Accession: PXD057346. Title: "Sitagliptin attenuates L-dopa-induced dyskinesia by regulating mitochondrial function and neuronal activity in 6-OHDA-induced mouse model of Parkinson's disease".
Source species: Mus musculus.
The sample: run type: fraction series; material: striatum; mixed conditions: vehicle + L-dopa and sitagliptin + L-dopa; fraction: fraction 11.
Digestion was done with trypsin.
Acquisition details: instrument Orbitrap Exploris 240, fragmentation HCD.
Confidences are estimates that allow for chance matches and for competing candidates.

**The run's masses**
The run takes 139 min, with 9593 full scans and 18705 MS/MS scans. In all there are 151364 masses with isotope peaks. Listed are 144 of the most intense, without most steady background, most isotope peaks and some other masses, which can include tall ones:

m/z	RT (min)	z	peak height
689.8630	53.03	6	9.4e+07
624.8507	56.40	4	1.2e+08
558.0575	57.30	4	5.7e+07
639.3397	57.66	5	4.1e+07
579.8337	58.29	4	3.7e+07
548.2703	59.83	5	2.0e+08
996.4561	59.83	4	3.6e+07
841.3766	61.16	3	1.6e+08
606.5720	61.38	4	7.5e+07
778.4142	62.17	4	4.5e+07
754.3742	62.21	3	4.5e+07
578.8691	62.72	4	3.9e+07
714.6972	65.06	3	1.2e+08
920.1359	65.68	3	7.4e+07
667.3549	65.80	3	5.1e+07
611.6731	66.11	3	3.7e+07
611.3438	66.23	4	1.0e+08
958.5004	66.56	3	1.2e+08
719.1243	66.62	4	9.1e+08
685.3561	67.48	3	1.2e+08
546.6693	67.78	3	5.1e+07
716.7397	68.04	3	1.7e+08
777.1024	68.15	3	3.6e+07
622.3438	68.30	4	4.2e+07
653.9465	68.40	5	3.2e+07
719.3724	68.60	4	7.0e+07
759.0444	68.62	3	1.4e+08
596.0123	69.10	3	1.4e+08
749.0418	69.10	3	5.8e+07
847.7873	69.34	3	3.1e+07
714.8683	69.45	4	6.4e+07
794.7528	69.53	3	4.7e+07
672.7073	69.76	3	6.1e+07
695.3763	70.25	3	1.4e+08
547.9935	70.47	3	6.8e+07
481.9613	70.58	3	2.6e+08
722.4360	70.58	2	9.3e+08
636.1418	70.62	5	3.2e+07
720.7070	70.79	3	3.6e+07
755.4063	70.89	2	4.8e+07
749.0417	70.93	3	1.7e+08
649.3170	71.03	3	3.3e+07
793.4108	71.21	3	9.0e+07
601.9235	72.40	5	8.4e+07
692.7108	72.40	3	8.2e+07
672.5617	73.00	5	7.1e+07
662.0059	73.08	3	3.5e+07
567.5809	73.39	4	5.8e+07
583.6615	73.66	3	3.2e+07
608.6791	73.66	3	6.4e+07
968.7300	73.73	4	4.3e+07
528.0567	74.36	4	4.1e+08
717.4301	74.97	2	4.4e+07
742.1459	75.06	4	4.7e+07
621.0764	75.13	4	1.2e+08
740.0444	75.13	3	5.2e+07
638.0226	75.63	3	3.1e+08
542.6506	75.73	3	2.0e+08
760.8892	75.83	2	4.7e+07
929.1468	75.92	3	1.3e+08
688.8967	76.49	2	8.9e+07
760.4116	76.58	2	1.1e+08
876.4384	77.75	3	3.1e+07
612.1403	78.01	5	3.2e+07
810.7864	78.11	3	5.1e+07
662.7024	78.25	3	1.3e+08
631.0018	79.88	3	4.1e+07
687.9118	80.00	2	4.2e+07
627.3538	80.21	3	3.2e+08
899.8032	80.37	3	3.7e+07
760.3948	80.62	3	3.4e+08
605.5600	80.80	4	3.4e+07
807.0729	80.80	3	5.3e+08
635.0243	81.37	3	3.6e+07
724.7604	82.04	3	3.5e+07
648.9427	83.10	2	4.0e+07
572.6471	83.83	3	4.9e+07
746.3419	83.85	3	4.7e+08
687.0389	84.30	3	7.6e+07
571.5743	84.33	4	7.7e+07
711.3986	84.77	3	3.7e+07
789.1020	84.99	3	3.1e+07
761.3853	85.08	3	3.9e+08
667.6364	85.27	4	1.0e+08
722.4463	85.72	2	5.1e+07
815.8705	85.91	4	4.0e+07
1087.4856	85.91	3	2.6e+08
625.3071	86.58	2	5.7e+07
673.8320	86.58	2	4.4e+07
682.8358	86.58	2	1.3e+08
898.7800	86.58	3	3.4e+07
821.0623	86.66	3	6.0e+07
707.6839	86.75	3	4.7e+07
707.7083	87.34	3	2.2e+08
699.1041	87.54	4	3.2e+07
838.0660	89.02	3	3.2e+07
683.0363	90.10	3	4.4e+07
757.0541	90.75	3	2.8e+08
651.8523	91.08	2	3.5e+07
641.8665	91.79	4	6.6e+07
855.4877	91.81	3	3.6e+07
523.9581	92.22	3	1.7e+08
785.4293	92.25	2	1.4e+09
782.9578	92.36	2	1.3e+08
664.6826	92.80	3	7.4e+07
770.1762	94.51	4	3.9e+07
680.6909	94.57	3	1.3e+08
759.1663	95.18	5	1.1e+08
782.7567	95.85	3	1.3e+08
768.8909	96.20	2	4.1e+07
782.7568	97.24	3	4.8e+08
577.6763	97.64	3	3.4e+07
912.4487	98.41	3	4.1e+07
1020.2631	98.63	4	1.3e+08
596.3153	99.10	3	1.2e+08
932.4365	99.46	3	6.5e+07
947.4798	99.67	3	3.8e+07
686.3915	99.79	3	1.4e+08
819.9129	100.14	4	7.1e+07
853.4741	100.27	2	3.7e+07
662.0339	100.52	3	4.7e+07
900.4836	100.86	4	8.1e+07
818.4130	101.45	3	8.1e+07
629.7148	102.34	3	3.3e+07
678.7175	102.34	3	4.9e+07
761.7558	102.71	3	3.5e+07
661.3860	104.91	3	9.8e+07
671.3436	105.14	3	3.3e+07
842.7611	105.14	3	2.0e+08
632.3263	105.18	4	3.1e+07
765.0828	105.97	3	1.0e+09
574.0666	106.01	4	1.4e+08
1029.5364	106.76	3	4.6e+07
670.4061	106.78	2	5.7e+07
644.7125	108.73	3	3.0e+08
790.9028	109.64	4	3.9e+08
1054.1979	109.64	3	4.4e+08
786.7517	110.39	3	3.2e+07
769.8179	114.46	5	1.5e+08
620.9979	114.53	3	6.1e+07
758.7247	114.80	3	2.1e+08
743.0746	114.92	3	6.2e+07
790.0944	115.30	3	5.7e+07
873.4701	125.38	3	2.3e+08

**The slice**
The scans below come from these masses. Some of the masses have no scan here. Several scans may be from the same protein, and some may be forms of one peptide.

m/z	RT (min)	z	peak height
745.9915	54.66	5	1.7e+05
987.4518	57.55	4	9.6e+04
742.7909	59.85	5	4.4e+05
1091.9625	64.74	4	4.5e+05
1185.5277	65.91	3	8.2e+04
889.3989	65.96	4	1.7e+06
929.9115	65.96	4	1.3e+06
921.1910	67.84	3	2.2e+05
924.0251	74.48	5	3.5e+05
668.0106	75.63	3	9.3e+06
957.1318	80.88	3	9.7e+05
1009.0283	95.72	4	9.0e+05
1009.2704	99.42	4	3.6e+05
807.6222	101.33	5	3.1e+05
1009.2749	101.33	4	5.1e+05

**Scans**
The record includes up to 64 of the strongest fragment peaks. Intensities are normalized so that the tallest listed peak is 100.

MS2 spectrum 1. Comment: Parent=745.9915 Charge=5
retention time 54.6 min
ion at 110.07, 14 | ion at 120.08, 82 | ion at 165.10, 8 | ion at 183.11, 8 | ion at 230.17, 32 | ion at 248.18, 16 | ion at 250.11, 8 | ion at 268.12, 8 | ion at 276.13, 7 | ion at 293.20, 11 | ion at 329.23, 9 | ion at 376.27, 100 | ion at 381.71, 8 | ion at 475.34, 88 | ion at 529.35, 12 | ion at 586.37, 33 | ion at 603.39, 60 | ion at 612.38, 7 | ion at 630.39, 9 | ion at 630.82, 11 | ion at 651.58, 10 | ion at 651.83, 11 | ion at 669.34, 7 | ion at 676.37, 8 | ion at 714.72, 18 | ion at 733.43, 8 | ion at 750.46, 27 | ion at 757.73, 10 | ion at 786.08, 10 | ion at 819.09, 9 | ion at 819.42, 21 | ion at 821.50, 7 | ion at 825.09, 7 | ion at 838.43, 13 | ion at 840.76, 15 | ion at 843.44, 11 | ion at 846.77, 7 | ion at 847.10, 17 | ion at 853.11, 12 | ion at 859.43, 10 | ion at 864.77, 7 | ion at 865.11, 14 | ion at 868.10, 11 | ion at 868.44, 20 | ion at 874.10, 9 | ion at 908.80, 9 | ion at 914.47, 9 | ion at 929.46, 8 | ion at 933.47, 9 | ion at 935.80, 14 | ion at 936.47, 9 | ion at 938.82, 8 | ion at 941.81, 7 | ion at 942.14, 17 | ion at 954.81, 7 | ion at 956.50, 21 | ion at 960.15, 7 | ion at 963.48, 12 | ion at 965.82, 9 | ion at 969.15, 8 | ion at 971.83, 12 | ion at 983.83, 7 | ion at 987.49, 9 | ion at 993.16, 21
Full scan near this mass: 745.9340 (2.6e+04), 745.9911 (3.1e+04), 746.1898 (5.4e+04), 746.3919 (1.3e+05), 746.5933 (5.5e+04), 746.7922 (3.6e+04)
Peptide call: [+229.1629]-VTVTNPDTGRYVHK[+229.1629]DETM[+15.9949]TPSTAFQVK[+229.1629]
Assignment confidence: 0.99
Protein: Contactin-1 (Cntn1, P12960)
Fragment matches:
y1	376.27
y2	475.34
imm. F	120.08
y3	603.39
y3-NH3	586.37
intact tag	230.17
y4	750.46
b7	956.50
y17+++	819.42
b15+++	714.72
imm. H	110.07
b3	529.35
b16+++	757.73
b19+++	874.10
b1	329.23
b4	630.39
b14+++	676.37
b22+++	969.15
y4-NH3	733.43
y10-NH3++	669.34
internal FQ	276.13
y5	821.50
b4-H2O	612.38

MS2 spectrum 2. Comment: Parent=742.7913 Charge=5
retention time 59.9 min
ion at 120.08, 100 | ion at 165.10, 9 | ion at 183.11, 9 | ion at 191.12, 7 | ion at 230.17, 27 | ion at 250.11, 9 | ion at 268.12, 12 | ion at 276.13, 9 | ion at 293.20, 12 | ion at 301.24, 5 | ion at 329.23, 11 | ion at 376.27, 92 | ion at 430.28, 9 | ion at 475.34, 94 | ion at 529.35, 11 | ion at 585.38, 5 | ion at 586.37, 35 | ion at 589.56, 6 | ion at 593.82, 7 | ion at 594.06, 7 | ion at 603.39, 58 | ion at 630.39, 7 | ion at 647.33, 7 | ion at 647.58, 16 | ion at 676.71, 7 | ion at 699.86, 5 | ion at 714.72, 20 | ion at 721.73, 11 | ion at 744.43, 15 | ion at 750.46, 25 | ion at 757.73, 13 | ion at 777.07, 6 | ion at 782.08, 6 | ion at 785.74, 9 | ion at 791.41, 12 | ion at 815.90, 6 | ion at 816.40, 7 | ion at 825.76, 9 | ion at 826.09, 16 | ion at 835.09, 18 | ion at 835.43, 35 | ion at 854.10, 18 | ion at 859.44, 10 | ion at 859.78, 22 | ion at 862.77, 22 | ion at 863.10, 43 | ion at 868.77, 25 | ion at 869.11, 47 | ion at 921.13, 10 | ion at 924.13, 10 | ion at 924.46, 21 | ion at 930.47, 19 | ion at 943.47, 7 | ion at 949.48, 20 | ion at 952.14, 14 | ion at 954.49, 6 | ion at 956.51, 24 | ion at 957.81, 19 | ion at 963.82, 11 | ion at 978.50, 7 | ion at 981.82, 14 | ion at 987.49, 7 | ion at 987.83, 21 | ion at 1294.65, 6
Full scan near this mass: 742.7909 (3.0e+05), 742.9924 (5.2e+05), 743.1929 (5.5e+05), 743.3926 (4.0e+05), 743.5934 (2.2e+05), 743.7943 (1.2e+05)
Compared with scan 1, the neutral mass is about 16.00 Da lighter. Shared peaks include that scan's b4, b7, b15+++, b16+++, y1, y2, y3 and y4. Shifted by that mass, divided by the ion's charge: scan 1's b19+++ to 868.77, b22+++ to 963.82.
Peptide call: [+229.1629]-VTVTNPDTGRYVHK[+229.1629]DETMTPSTAFQVK[+229.1629]
Assignment confidence: 0.99
Protein: Contactin-1 (Cntn1, P12960)
Fragment matches:
imm. F	120.08
y2	475.34
y1	376.27
y3	603.39
b19+++ isotope	869.11
b13++	835.43
y3-NH3	586.37
intact tag	230.17
b19+++	868.77
y4	750.46
b7	956.51
b23+++ isotope	987.83
b15+++	714.72
b18+++	835.09
b5	744.43
b16+++	757.73
b17+++	791.41
b3	529.35
b22+++	963.82
b1	329.23
b2	430.28
internal FQ	276.13
b4	630.39
b23+++	987.49
y3-H2O	585.38
a1	301.24

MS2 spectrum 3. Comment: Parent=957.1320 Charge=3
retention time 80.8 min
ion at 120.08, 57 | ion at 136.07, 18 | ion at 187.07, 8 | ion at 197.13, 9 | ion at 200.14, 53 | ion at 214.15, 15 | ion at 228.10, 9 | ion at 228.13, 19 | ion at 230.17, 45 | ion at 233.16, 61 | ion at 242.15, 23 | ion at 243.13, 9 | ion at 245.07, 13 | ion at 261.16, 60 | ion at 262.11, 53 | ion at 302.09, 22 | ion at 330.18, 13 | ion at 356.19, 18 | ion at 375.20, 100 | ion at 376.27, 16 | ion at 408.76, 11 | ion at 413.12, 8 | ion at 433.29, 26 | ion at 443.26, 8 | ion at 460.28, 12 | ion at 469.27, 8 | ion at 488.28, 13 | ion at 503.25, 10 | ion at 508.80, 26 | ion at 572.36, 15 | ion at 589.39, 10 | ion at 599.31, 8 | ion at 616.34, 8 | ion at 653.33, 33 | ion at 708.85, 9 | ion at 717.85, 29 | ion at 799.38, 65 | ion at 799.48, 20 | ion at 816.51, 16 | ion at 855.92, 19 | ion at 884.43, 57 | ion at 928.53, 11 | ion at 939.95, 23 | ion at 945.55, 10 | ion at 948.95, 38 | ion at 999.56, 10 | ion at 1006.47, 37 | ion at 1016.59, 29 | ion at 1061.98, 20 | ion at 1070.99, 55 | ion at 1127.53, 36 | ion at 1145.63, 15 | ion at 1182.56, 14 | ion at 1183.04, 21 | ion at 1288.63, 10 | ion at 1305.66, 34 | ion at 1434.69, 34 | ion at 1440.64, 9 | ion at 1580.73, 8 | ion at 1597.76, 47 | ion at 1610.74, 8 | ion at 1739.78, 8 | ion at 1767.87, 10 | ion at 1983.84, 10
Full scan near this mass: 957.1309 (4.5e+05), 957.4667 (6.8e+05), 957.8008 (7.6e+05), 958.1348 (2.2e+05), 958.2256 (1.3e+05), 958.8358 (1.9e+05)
Peptide call: IFNIQLEDEGLYEC[+57.0215]EAENIRGK[+229.1629]
Assignment confidence: 0.99
Protein: Contactin-1 (Cntn1, P12960)
Fragment matches:
b3	375.20
y11++	799.38
a2	233.16
b2	261.16
y13++	884.43
imm. F	120.08
y16++	1070.99
internal NI-CO	200.14
internal FN	262.11
y11	1597.76
intact tag	230.17
y14++	948.95
y15++	1006.47
y17++	1127.53
y9	1305.66
y10	1434.69
y9++	653.33
y10++	717.85
y7	1016.59
y2	433.29
y7++	508.80
y14-H2O++	939.95
internal IQ	242.15
internal DEG	302.09
y18-NH3++	1183.04
y5-NH3	799.48
y16-H2O++	1061.98
internal NI	228.13
y12++	855.92
imm. Y	136.07
internal NIQ	356.19
y1	376.27
y5	816.51
internal IQ-CO	214.15
y8	1145.63
y3-NH3	572.36
y18-H2O++	1182.56
b4	488.28
internal ED	245.07
a4	460.28
y5++	408.76
y6-NH3	928.53
y3	589.39
y6	945.55
internal FNIQ	503.25
y13	1767.87
y9-NH3	1288.63
y7-NH3	999.56
y10-H2O++	708.85
internal LE	243.13
b5	616.34
internal EG	187.07
b5-NH3	599.31
internal NIQL	469.27
y11-NH3	1580.73

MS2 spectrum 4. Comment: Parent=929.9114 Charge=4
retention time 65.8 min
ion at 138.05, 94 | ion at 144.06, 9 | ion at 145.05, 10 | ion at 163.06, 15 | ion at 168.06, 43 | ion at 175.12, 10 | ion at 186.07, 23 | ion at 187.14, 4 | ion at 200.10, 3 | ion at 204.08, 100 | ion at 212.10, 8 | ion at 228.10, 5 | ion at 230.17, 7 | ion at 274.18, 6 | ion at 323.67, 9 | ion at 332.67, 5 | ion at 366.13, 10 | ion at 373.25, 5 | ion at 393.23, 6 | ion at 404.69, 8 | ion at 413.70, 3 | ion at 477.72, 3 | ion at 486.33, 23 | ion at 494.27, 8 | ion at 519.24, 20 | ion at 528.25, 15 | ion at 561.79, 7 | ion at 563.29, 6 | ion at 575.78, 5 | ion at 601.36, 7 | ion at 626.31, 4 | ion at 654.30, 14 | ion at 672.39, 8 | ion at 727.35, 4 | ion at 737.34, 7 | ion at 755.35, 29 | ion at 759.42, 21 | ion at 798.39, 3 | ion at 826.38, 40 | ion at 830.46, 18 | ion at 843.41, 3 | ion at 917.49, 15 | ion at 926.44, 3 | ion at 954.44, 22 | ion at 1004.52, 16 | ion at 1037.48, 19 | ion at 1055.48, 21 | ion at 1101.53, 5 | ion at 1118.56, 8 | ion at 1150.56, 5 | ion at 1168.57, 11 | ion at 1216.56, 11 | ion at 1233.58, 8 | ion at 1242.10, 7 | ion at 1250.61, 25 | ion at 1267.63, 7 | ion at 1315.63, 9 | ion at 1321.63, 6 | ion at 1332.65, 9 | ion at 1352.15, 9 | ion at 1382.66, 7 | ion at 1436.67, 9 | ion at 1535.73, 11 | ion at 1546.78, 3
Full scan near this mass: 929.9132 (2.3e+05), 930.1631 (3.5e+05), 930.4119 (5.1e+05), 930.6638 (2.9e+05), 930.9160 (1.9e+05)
Peptide call: no confident match

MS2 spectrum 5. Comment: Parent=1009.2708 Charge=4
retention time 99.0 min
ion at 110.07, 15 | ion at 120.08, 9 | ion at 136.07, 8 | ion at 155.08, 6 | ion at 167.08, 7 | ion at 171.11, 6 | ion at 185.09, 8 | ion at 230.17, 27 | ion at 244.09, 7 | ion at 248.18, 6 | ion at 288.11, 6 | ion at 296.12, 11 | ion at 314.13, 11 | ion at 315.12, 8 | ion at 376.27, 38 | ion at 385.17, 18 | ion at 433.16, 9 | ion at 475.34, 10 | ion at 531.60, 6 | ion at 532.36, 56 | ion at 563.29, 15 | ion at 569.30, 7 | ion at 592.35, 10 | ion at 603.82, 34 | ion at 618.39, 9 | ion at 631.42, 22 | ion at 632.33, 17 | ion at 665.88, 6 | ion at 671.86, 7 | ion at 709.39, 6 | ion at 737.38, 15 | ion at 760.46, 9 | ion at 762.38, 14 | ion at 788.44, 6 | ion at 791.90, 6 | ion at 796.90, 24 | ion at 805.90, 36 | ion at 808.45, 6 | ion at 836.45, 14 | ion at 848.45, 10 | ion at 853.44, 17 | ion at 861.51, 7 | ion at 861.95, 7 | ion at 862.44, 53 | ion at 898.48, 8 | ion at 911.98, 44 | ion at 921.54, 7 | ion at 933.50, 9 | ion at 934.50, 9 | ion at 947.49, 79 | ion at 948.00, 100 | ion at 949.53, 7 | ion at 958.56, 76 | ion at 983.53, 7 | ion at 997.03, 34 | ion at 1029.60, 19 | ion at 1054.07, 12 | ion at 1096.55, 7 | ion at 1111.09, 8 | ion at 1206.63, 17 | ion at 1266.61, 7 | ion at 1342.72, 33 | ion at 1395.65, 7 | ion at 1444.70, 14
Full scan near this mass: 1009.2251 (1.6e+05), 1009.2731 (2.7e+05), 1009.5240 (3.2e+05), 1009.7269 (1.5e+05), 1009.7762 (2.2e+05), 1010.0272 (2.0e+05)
Peptide call: [+229.1629]-AFN[+0.9840]NK[+229.1629]GDGPYSLVAVINSAQDAPSEAPTEVGVK[+229.1629]
Assignment confidence: 0.95
Protein: Contactin-1 (Cntn1, P12960)
Fragment matches:
b14++ isotope	948.00
b14++	947.49
y7	958.56
y3	532.36
b12++	862.44
b13++	911.98
y1	376.27
b11++	805.90
b15++	997.03
b7++	603.82
y11	1342.72
intact tag	230.17
b11-H2O++	796.90
y4	631.42
y8	1029.60
internal APSE	385.17
b8++	632.33
b7	1206.63
b12-H2O++	853.44
b3	563.29
b10++	762.38
internal PSE-H2O	296.12
internal PSE	314.13
y2	475.34
internal DGPY	433.16
imm. F	120.08
y5	760.46
internal AQD	315.12
internal PS	185.09
imm. Y	136.07
y6	861.51
internal PS-H2O	167.08
y11++	671.86
internal QD	244.09
internal GP	155.08
internal VA	171.11
internal SEA	288.11

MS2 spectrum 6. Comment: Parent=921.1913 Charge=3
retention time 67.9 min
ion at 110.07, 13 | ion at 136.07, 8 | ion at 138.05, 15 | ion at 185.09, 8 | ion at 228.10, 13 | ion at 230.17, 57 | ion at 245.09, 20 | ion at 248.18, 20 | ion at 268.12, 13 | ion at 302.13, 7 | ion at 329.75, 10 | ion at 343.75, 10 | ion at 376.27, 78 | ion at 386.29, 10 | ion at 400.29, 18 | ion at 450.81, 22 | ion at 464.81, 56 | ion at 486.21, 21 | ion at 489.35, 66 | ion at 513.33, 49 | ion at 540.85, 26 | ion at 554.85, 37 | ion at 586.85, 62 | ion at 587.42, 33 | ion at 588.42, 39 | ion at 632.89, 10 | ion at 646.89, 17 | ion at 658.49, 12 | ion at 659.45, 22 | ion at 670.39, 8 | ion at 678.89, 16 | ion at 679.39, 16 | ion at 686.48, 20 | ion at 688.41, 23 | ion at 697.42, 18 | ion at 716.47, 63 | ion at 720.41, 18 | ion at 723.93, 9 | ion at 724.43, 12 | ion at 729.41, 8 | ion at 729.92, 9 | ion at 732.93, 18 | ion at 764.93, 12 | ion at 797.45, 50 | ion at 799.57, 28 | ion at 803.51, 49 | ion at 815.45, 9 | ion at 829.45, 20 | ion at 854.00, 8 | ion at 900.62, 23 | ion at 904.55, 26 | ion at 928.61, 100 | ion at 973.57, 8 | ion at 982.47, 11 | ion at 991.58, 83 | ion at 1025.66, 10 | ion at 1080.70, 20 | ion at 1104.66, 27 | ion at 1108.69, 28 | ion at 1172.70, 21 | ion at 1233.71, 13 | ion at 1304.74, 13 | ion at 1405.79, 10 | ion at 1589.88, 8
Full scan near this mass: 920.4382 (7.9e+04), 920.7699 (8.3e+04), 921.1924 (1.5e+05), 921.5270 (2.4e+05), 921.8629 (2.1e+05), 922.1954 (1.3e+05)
Peptide call: [+229.1629]-K[+229.1629]VLEPM[+15.9949]PSTAEISTSGAVLK[+229.1629]
Assignment confidence: 0.99
Protein: Contactin-1 (Cntn1, P12960)
Fragment matches:
b4	928.61
y8	991.58
y1	376.27
y2	489.35
y5	716.47
b6++	586.85
intact tag	230.17
b4++	464.81
b5++	513.33
y6	803.51
y3	588.42
b1	587.42
b3	799.57
b6-CH4SO	1108.69
y9	1104.66
y7	904.55
a4	900.62
y4	659.45
internal PSTAE	486.21
b6	1172.70
b11++	829.45
internal PM[+15.9949]	245.09
b2	686.48
b3++	400.29
b9-H2O++	720.41
b8++ isotope	679.39
b8++	678.89
y10	1233.71
y11	1304.74
b10++	764.93
a2	658.49
b5	1025.66
y12	1405.79
b2++	343.75
b9++ isotope	729.92
internal PS	185.09
y14	1589.88
y8-H2O	973.57
b9++	729.41
internal TAE	302.13

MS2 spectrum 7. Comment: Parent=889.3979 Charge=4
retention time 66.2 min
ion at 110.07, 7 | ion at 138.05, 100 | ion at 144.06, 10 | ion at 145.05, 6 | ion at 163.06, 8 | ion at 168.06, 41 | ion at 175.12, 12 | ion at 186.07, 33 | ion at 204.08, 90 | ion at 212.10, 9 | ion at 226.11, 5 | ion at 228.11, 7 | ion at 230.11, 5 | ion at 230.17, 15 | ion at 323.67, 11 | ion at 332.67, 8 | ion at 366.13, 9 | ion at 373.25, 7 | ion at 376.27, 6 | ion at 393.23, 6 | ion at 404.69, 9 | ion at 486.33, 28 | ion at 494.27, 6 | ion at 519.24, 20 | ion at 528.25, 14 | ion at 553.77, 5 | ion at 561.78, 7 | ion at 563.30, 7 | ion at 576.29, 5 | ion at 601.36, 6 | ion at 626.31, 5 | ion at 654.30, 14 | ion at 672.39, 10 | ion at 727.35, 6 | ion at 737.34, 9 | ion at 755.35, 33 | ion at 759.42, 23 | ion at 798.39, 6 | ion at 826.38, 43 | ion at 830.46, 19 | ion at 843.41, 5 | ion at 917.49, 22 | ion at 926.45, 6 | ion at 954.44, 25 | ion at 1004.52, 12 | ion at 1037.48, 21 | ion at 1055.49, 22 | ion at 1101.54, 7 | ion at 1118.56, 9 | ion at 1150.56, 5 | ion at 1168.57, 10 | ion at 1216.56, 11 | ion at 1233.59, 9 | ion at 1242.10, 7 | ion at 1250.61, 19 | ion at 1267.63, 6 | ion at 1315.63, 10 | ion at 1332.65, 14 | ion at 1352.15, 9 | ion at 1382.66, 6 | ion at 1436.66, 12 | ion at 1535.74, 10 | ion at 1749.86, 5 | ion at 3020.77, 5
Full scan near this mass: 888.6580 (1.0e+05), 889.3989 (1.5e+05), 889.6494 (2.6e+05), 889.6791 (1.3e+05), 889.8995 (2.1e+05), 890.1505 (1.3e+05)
Peptide call: [+229.1629]-YTC[+57.0215]TAQTIVDNSSASADLVVR with an N-glycan of about 1054 Da, composition not settled
Assignment confidence: 0.90
Protein: Contactin-1 (Cntn1, P12960)
Fragment matches:
HexNAc fragment	138.05
HexNAc	204.08
b5	826.38
HexNAc-2H2O	168.06
HexNAc-H2O	186.07
b4	755.35
y4	486.33
b6	954.44
y7	759.42
b7	1055.49
y9	917.49
b7-H2O	1037.48
y8	830.46
b9-NH3	1250.61
intact tag	230.17
y13	1332.65
b3	654.30
y1	175.12
y10	1004.52
y12-NH3	1216.56
HexNAc fragment	144.06
y13-NH3	1315.63
b8	1168.57
y6	672.39
y11	1118.56
Y1++	1352.15
y12	1233.59
HexHexNAc	366.13
internal QT-H2O	212.10
b4-H2O	737.34
y11-NH3	1101.54
y3	373.25
b1	393.23
b2	494.27
a5	798.39
a6	926.45
Y2++++	727.35
b9	1267.63
y5	601.36
b10	1382.66
b8-H2O	1150.56
a3	626.31
internal QT	230.11

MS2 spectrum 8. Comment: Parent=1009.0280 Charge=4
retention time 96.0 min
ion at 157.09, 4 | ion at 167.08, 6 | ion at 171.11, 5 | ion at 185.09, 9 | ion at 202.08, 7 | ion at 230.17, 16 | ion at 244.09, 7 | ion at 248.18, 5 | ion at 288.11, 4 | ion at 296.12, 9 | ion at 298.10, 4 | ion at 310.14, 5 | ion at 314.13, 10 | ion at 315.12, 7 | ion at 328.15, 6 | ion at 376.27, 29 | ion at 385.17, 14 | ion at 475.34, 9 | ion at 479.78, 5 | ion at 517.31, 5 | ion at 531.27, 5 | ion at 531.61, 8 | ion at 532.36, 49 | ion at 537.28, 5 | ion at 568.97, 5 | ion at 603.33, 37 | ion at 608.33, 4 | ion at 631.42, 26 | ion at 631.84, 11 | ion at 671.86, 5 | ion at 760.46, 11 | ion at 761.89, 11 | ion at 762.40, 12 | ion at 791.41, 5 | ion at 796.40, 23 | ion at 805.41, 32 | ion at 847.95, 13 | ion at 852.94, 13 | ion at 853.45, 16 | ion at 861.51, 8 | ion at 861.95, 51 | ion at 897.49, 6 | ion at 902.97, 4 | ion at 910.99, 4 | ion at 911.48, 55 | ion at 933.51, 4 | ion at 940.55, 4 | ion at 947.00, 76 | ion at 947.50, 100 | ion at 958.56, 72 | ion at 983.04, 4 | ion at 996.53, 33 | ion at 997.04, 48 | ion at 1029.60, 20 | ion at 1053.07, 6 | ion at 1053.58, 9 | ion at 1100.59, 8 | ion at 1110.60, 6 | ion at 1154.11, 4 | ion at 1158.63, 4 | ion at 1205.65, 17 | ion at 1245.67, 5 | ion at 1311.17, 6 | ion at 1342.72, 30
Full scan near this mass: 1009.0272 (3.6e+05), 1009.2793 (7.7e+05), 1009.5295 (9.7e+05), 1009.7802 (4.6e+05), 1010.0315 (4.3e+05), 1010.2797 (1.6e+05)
Against scan 5, the neutral mass is about 0.97 Da lighter. Recurring here: scan 5's y3, y4, y5, y6, y7, y8, y11 and y11++. Shifted by that mass, divided by the ion's charge: that scan's b7 to 1205.65, b7++ to 603.33, b8++ to 631.84, b10++ to 761.89, b11++ to 805.41.
Peptide call: [+229.1629]-AFNNK[+229.1629]GDGPYSLVAVINSAQDAPSEAPTEVGVK[+229.1629]
Assignment confidence: 0.99
Protein: Contactin-1 (Cntn1, P12960)
Fragment matches:
b14++ isotope	947.50
b14++	947.00
y7	958.56
b13++	911.48
b12++	861.95
y3	532.36
b15++ isotope	997.04
b7++	603.33
b15++	996.53
b11++	805.41
y11	1342.72
y1	376.27
y4	631.42
b11-H2O++	796.40
y8	1029.60
b7	1205.65
intact tag	230.17
b12-H2O++ isotope	853.45
internal APSE	385.17
b12-H2O++	852.94
b10++ isotope	762.40
y5	760.46
b8++	631.84
b10++	761.89
internal PSE	314.13
b16++ isotope	1053.58
internal PS	185.09
y2	475.34
internal PSE-H2O	296.12
y6	861.51
internal QD	244.09
internal AQD	315.12
internal NS	202.08
internal PS-H2O	167.08
b16++	1053.07
internal PTE	328.15
y10	1245.67
y11++	671.86
y7++	479.78
internal VA	171.11
b5++	517.31
internal PTE-H2O	310.14
internal VG	157.09
y7-H2O	940.55
b13-NH3++	902.97
y9	1158.63
internal SEA	288.11

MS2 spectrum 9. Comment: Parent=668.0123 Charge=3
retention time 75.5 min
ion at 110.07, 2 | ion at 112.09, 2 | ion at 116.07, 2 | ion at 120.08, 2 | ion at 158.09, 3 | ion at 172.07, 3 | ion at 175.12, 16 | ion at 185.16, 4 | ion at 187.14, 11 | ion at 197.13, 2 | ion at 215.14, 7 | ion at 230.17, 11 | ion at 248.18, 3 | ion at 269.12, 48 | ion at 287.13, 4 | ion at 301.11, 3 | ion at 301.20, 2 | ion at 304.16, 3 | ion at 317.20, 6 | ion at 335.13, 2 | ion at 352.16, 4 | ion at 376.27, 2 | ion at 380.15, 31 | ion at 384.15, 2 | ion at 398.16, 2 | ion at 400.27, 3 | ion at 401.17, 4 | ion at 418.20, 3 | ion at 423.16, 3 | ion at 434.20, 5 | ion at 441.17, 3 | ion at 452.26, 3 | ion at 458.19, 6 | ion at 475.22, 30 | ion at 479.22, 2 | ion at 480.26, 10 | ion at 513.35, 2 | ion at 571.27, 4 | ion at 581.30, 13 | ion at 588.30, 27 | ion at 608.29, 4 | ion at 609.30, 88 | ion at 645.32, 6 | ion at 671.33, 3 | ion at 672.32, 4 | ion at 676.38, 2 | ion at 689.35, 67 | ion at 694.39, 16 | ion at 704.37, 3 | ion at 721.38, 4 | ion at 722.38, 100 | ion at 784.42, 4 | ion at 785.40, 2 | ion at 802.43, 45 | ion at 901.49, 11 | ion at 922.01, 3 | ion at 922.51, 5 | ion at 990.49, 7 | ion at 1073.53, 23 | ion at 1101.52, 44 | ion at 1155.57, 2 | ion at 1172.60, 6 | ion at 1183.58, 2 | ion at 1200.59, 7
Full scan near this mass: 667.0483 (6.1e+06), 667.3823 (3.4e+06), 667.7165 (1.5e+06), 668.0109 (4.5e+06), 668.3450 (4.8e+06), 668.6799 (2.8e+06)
Peptide call: unassigned

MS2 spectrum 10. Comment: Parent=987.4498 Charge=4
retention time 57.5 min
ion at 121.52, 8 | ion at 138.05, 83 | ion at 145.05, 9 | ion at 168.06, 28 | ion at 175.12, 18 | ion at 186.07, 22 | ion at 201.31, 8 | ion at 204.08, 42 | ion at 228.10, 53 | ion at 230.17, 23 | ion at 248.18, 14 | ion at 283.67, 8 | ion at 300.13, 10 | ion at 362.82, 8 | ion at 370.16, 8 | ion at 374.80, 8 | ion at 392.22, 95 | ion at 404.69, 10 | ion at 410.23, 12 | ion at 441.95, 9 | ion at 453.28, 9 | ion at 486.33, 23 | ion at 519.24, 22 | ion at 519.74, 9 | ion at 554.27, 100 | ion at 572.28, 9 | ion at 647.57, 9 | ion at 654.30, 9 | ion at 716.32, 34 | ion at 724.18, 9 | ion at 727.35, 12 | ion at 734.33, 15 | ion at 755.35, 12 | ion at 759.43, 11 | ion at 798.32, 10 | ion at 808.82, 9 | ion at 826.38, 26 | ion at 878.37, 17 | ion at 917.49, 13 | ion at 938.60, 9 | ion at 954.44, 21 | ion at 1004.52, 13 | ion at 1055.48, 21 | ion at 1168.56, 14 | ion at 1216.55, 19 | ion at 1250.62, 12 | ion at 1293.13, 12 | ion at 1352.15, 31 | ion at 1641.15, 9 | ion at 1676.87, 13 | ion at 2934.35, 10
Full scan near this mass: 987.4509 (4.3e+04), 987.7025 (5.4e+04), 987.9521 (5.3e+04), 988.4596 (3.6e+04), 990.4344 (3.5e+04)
Peptide call: [+229.1629]-YTC[+57.0215]TAQTIVDNSSASADLVVR with an N-glycan of about 1445 Da, composition not settled, taking the precursor as the M+2 isotope peak
Assignment confidence: 0.90
Protein: Contactin-1 (Cntn1, P12960)
Fragment matches:
HexNAc fragment	138.05
HexNAc	204.08
Y1++	1352.15
HexNAc-2H2O	168.06
b5	826.38
y4	486.33
intact tag	230.17
HexNAc-H2O	186.07
b6	954.44
b7	1055.48
y1	175.12
b8	1168.56
y10	1004.52
y9	917.49
Y2++++	727.35
b4	755.35
b9-NH3	1250.62
y7	759.43
b3	654.30

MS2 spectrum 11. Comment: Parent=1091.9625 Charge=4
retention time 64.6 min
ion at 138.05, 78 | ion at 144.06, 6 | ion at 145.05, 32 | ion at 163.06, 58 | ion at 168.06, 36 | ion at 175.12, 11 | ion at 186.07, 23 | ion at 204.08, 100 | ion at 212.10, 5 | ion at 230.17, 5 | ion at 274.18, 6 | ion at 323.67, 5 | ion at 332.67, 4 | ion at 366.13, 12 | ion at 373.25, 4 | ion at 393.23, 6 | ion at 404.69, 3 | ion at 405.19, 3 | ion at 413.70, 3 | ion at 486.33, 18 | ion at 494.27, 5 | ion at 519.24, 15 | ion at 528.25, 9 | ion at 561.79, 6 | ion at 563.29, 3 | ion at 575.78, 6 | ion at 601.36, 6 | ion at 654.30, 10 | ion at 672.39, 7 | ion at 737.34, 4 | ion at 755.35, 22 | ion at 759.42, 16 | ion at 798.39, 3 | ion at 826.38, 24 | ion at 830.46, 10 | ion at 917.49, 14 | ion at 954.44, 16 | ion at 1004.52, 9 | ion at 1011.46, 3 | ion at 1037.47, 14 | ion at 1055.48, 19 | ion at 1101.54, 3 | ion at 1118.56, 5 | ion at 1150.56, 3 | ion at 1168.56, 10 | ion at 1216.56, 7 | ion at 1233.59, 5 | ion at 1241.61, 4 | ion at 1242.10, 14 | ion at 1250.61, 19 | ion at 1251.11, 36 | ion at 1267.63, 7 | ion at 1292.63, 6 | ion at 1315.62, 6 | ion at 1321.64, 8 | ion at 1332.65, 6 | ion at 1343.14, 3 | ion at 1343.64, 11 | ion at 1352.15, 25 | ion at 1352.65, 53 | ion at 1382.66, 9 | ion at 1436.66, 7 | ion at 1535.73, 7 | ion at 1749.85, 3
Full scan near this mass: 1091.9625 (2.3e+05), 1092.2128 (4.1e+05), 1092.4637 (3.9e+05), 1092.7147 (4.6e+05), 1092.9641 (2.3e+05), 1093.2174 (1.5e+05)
Peptide call: no reliable match

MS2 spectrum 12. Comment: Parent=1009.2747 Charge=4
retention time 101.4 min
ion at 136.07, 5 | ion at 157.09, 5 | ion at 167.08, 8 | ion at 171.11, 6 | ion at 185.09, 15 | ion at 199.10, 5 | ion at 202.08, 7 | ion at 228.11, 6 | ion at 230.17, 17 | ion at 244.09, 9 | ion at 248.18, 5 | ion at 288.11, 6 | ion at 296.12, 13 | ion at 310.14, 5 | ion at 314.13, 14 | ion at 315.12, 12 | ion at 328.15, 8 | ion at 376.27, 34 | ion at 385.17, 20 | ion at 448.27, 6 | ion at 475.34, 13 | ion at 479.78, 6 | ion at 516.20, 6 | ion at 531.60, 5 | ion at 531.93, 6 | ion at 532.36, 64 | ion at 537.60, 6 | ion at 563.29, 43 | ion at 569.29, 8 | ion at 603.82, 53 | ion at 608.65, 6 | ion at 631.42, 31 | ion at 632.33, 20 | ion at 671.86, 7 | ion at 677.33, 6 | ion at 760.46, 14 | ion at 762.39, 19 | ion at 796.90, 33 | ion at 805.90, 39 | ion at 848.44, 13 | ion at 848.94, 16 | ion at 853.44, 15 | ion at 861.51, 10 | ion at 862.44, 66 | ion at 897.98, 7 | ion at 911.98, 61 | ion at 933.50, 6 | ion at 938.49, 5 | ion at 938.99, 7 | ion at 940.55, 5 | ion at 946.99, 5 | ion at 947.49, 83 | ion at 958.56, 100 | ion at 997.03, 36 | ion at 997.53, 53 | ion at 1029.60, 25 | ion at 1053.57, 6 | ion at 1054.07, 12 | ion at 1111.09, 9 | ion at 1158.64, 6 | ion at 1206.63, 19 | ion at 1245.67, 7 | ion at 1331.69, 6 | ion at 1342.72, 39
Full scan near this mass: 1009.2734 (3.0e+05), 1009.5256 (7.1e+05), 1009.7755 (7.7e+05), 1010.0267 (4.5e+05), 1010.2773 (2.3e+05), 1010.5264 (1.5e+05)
Same precursor as scan 5, but 2 min later. The peaks in common include that scan's y3, y4, y5, y6, y7, y8, y11 and y11++.
Peptide call: [+229.1629]-AFN[+0.9840]NK[+229.1629]GDGPYSLVAVINSAQDAPSEAPTEVGVK[+229.1629]
Assignment confidence: 0.95
Protein: Contactin-1 (Cntn1, P12960)
Fragment matches:
y7	958.56
b14++	947.49
b12++	862.44
y3	532.36
b13++	911.98
b15++ isotope	997.53
b7++	603.82
b3	563.29
y11	1342.72
b11++	805.90
b15++	997.03
y1	376.27
b11-H2O++	796.90
y4	631.42
y8	1029.60
b8++	632.33
internal APSE	385.17
b10++	762.39
b7	1206.63
intact tag	230.17
b12-H2O++	853.44
internal PS	185.09
internal PSE	314.13
y5	760.46
y2	475.34
internal PSE-H2O	296.12
b16++ isotope	1054.07
internal AQD	315.12
y6	861.51
internal QD	244.09
internal PS-H2O	167.08
internal PTE	328.15
y10	1245.67
internal NS	202.08
y11++	671.86
b14-NH3++	938.99
y9	1158.64
b2	448.27
internal SEA	288.11
b4	677.33
internal VA	171.11
b16++	1053.57
y7++	479.78
internal PTE-H2O	310.14
internal PT	199.10
internal VG	157.09
y7-H2O	940.55
imm. Y	136.07
b14-H2O++	938.49

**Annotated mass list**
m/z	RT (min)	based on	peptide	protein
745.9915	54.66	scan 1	[+229.1629]-VTVTNPDTGRYVHK[+229.1629]DETM[+15.9949]TPSTAFQVK[+229.1629]	Cntn1
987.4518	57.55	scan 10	[+229.1629]-YTC[+57.0215]TAQTIVDNSSASADLVVR plus an N-glycan near 1445 Da; its composition is open, taking the precursor as the M+2 isotope peak	Cntn1
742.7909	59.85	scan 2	[+229.1629]-VTVTNPDTGRYVHK[+229.1629]DETMTPSTAFQVK[+229.1629]	Cntn1
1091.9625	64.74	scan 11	unknown	-
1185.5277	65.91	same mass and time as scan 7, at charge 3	[+229.1629]-YTC[+57.0215]TAQTIVDNSSASADLVVR with an N-glycan of about 1054 Da, composition not settled	Cntn1
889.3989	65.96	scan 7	[+229.1629]-YTC[+57.0215]TAQTIVDNSSASADLVVR with an N-glycan of about 1054 Da, composition not settled	Cntn1
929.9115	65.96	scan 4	unknown	-
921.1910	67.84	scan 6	[+229.1629]-K[+229.1629]VLEPM[+15.9949]PSTAEISTSGAVLK[+229.1629]	Cntn1
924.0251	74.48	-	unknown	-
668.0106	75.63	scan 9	unknown	-
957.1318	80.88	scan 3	IFNIQLEDEGLYEC[+57.0215]EAENIRGK[+229.1629]	Cntn1
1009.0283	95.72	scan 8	[+229.1629]-AFNNK[+229.1629]GDGPYSLVAVINSAQDAPSEAPTEVGVK[+229.1629]	Cntn1
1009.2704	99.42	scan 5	[+229.1629]-AFN[+0.9840]NK[+229.1629]GDGPYSLVAVINSAQDAPSEAPTEVGVK[+229.1629]	Cntn1
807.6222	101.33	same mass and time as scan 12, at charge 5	[+229.1629]-AFN[+0.9840]NK[+229.1629]GDGPYSLVAVINSAQDAPSEAPTEVGVK[+229.1629]	Cntn1
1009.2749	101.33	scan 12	[+229.1629]-AFN[+0.9840]NK[+229.1629]GDGPYSLVAVINSAQDAPSEAPTEVGVK[+229.1629]	Cntn1

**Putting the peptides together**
- Scans 1, 2, 3, 5, 6, 7, 8, 10 and 12: 5 peptides of Contactin-1 (Cntn1, P12960). These scans cover residues 277-318, 583-603, 759-785 and 788-820 of its 1020 residues.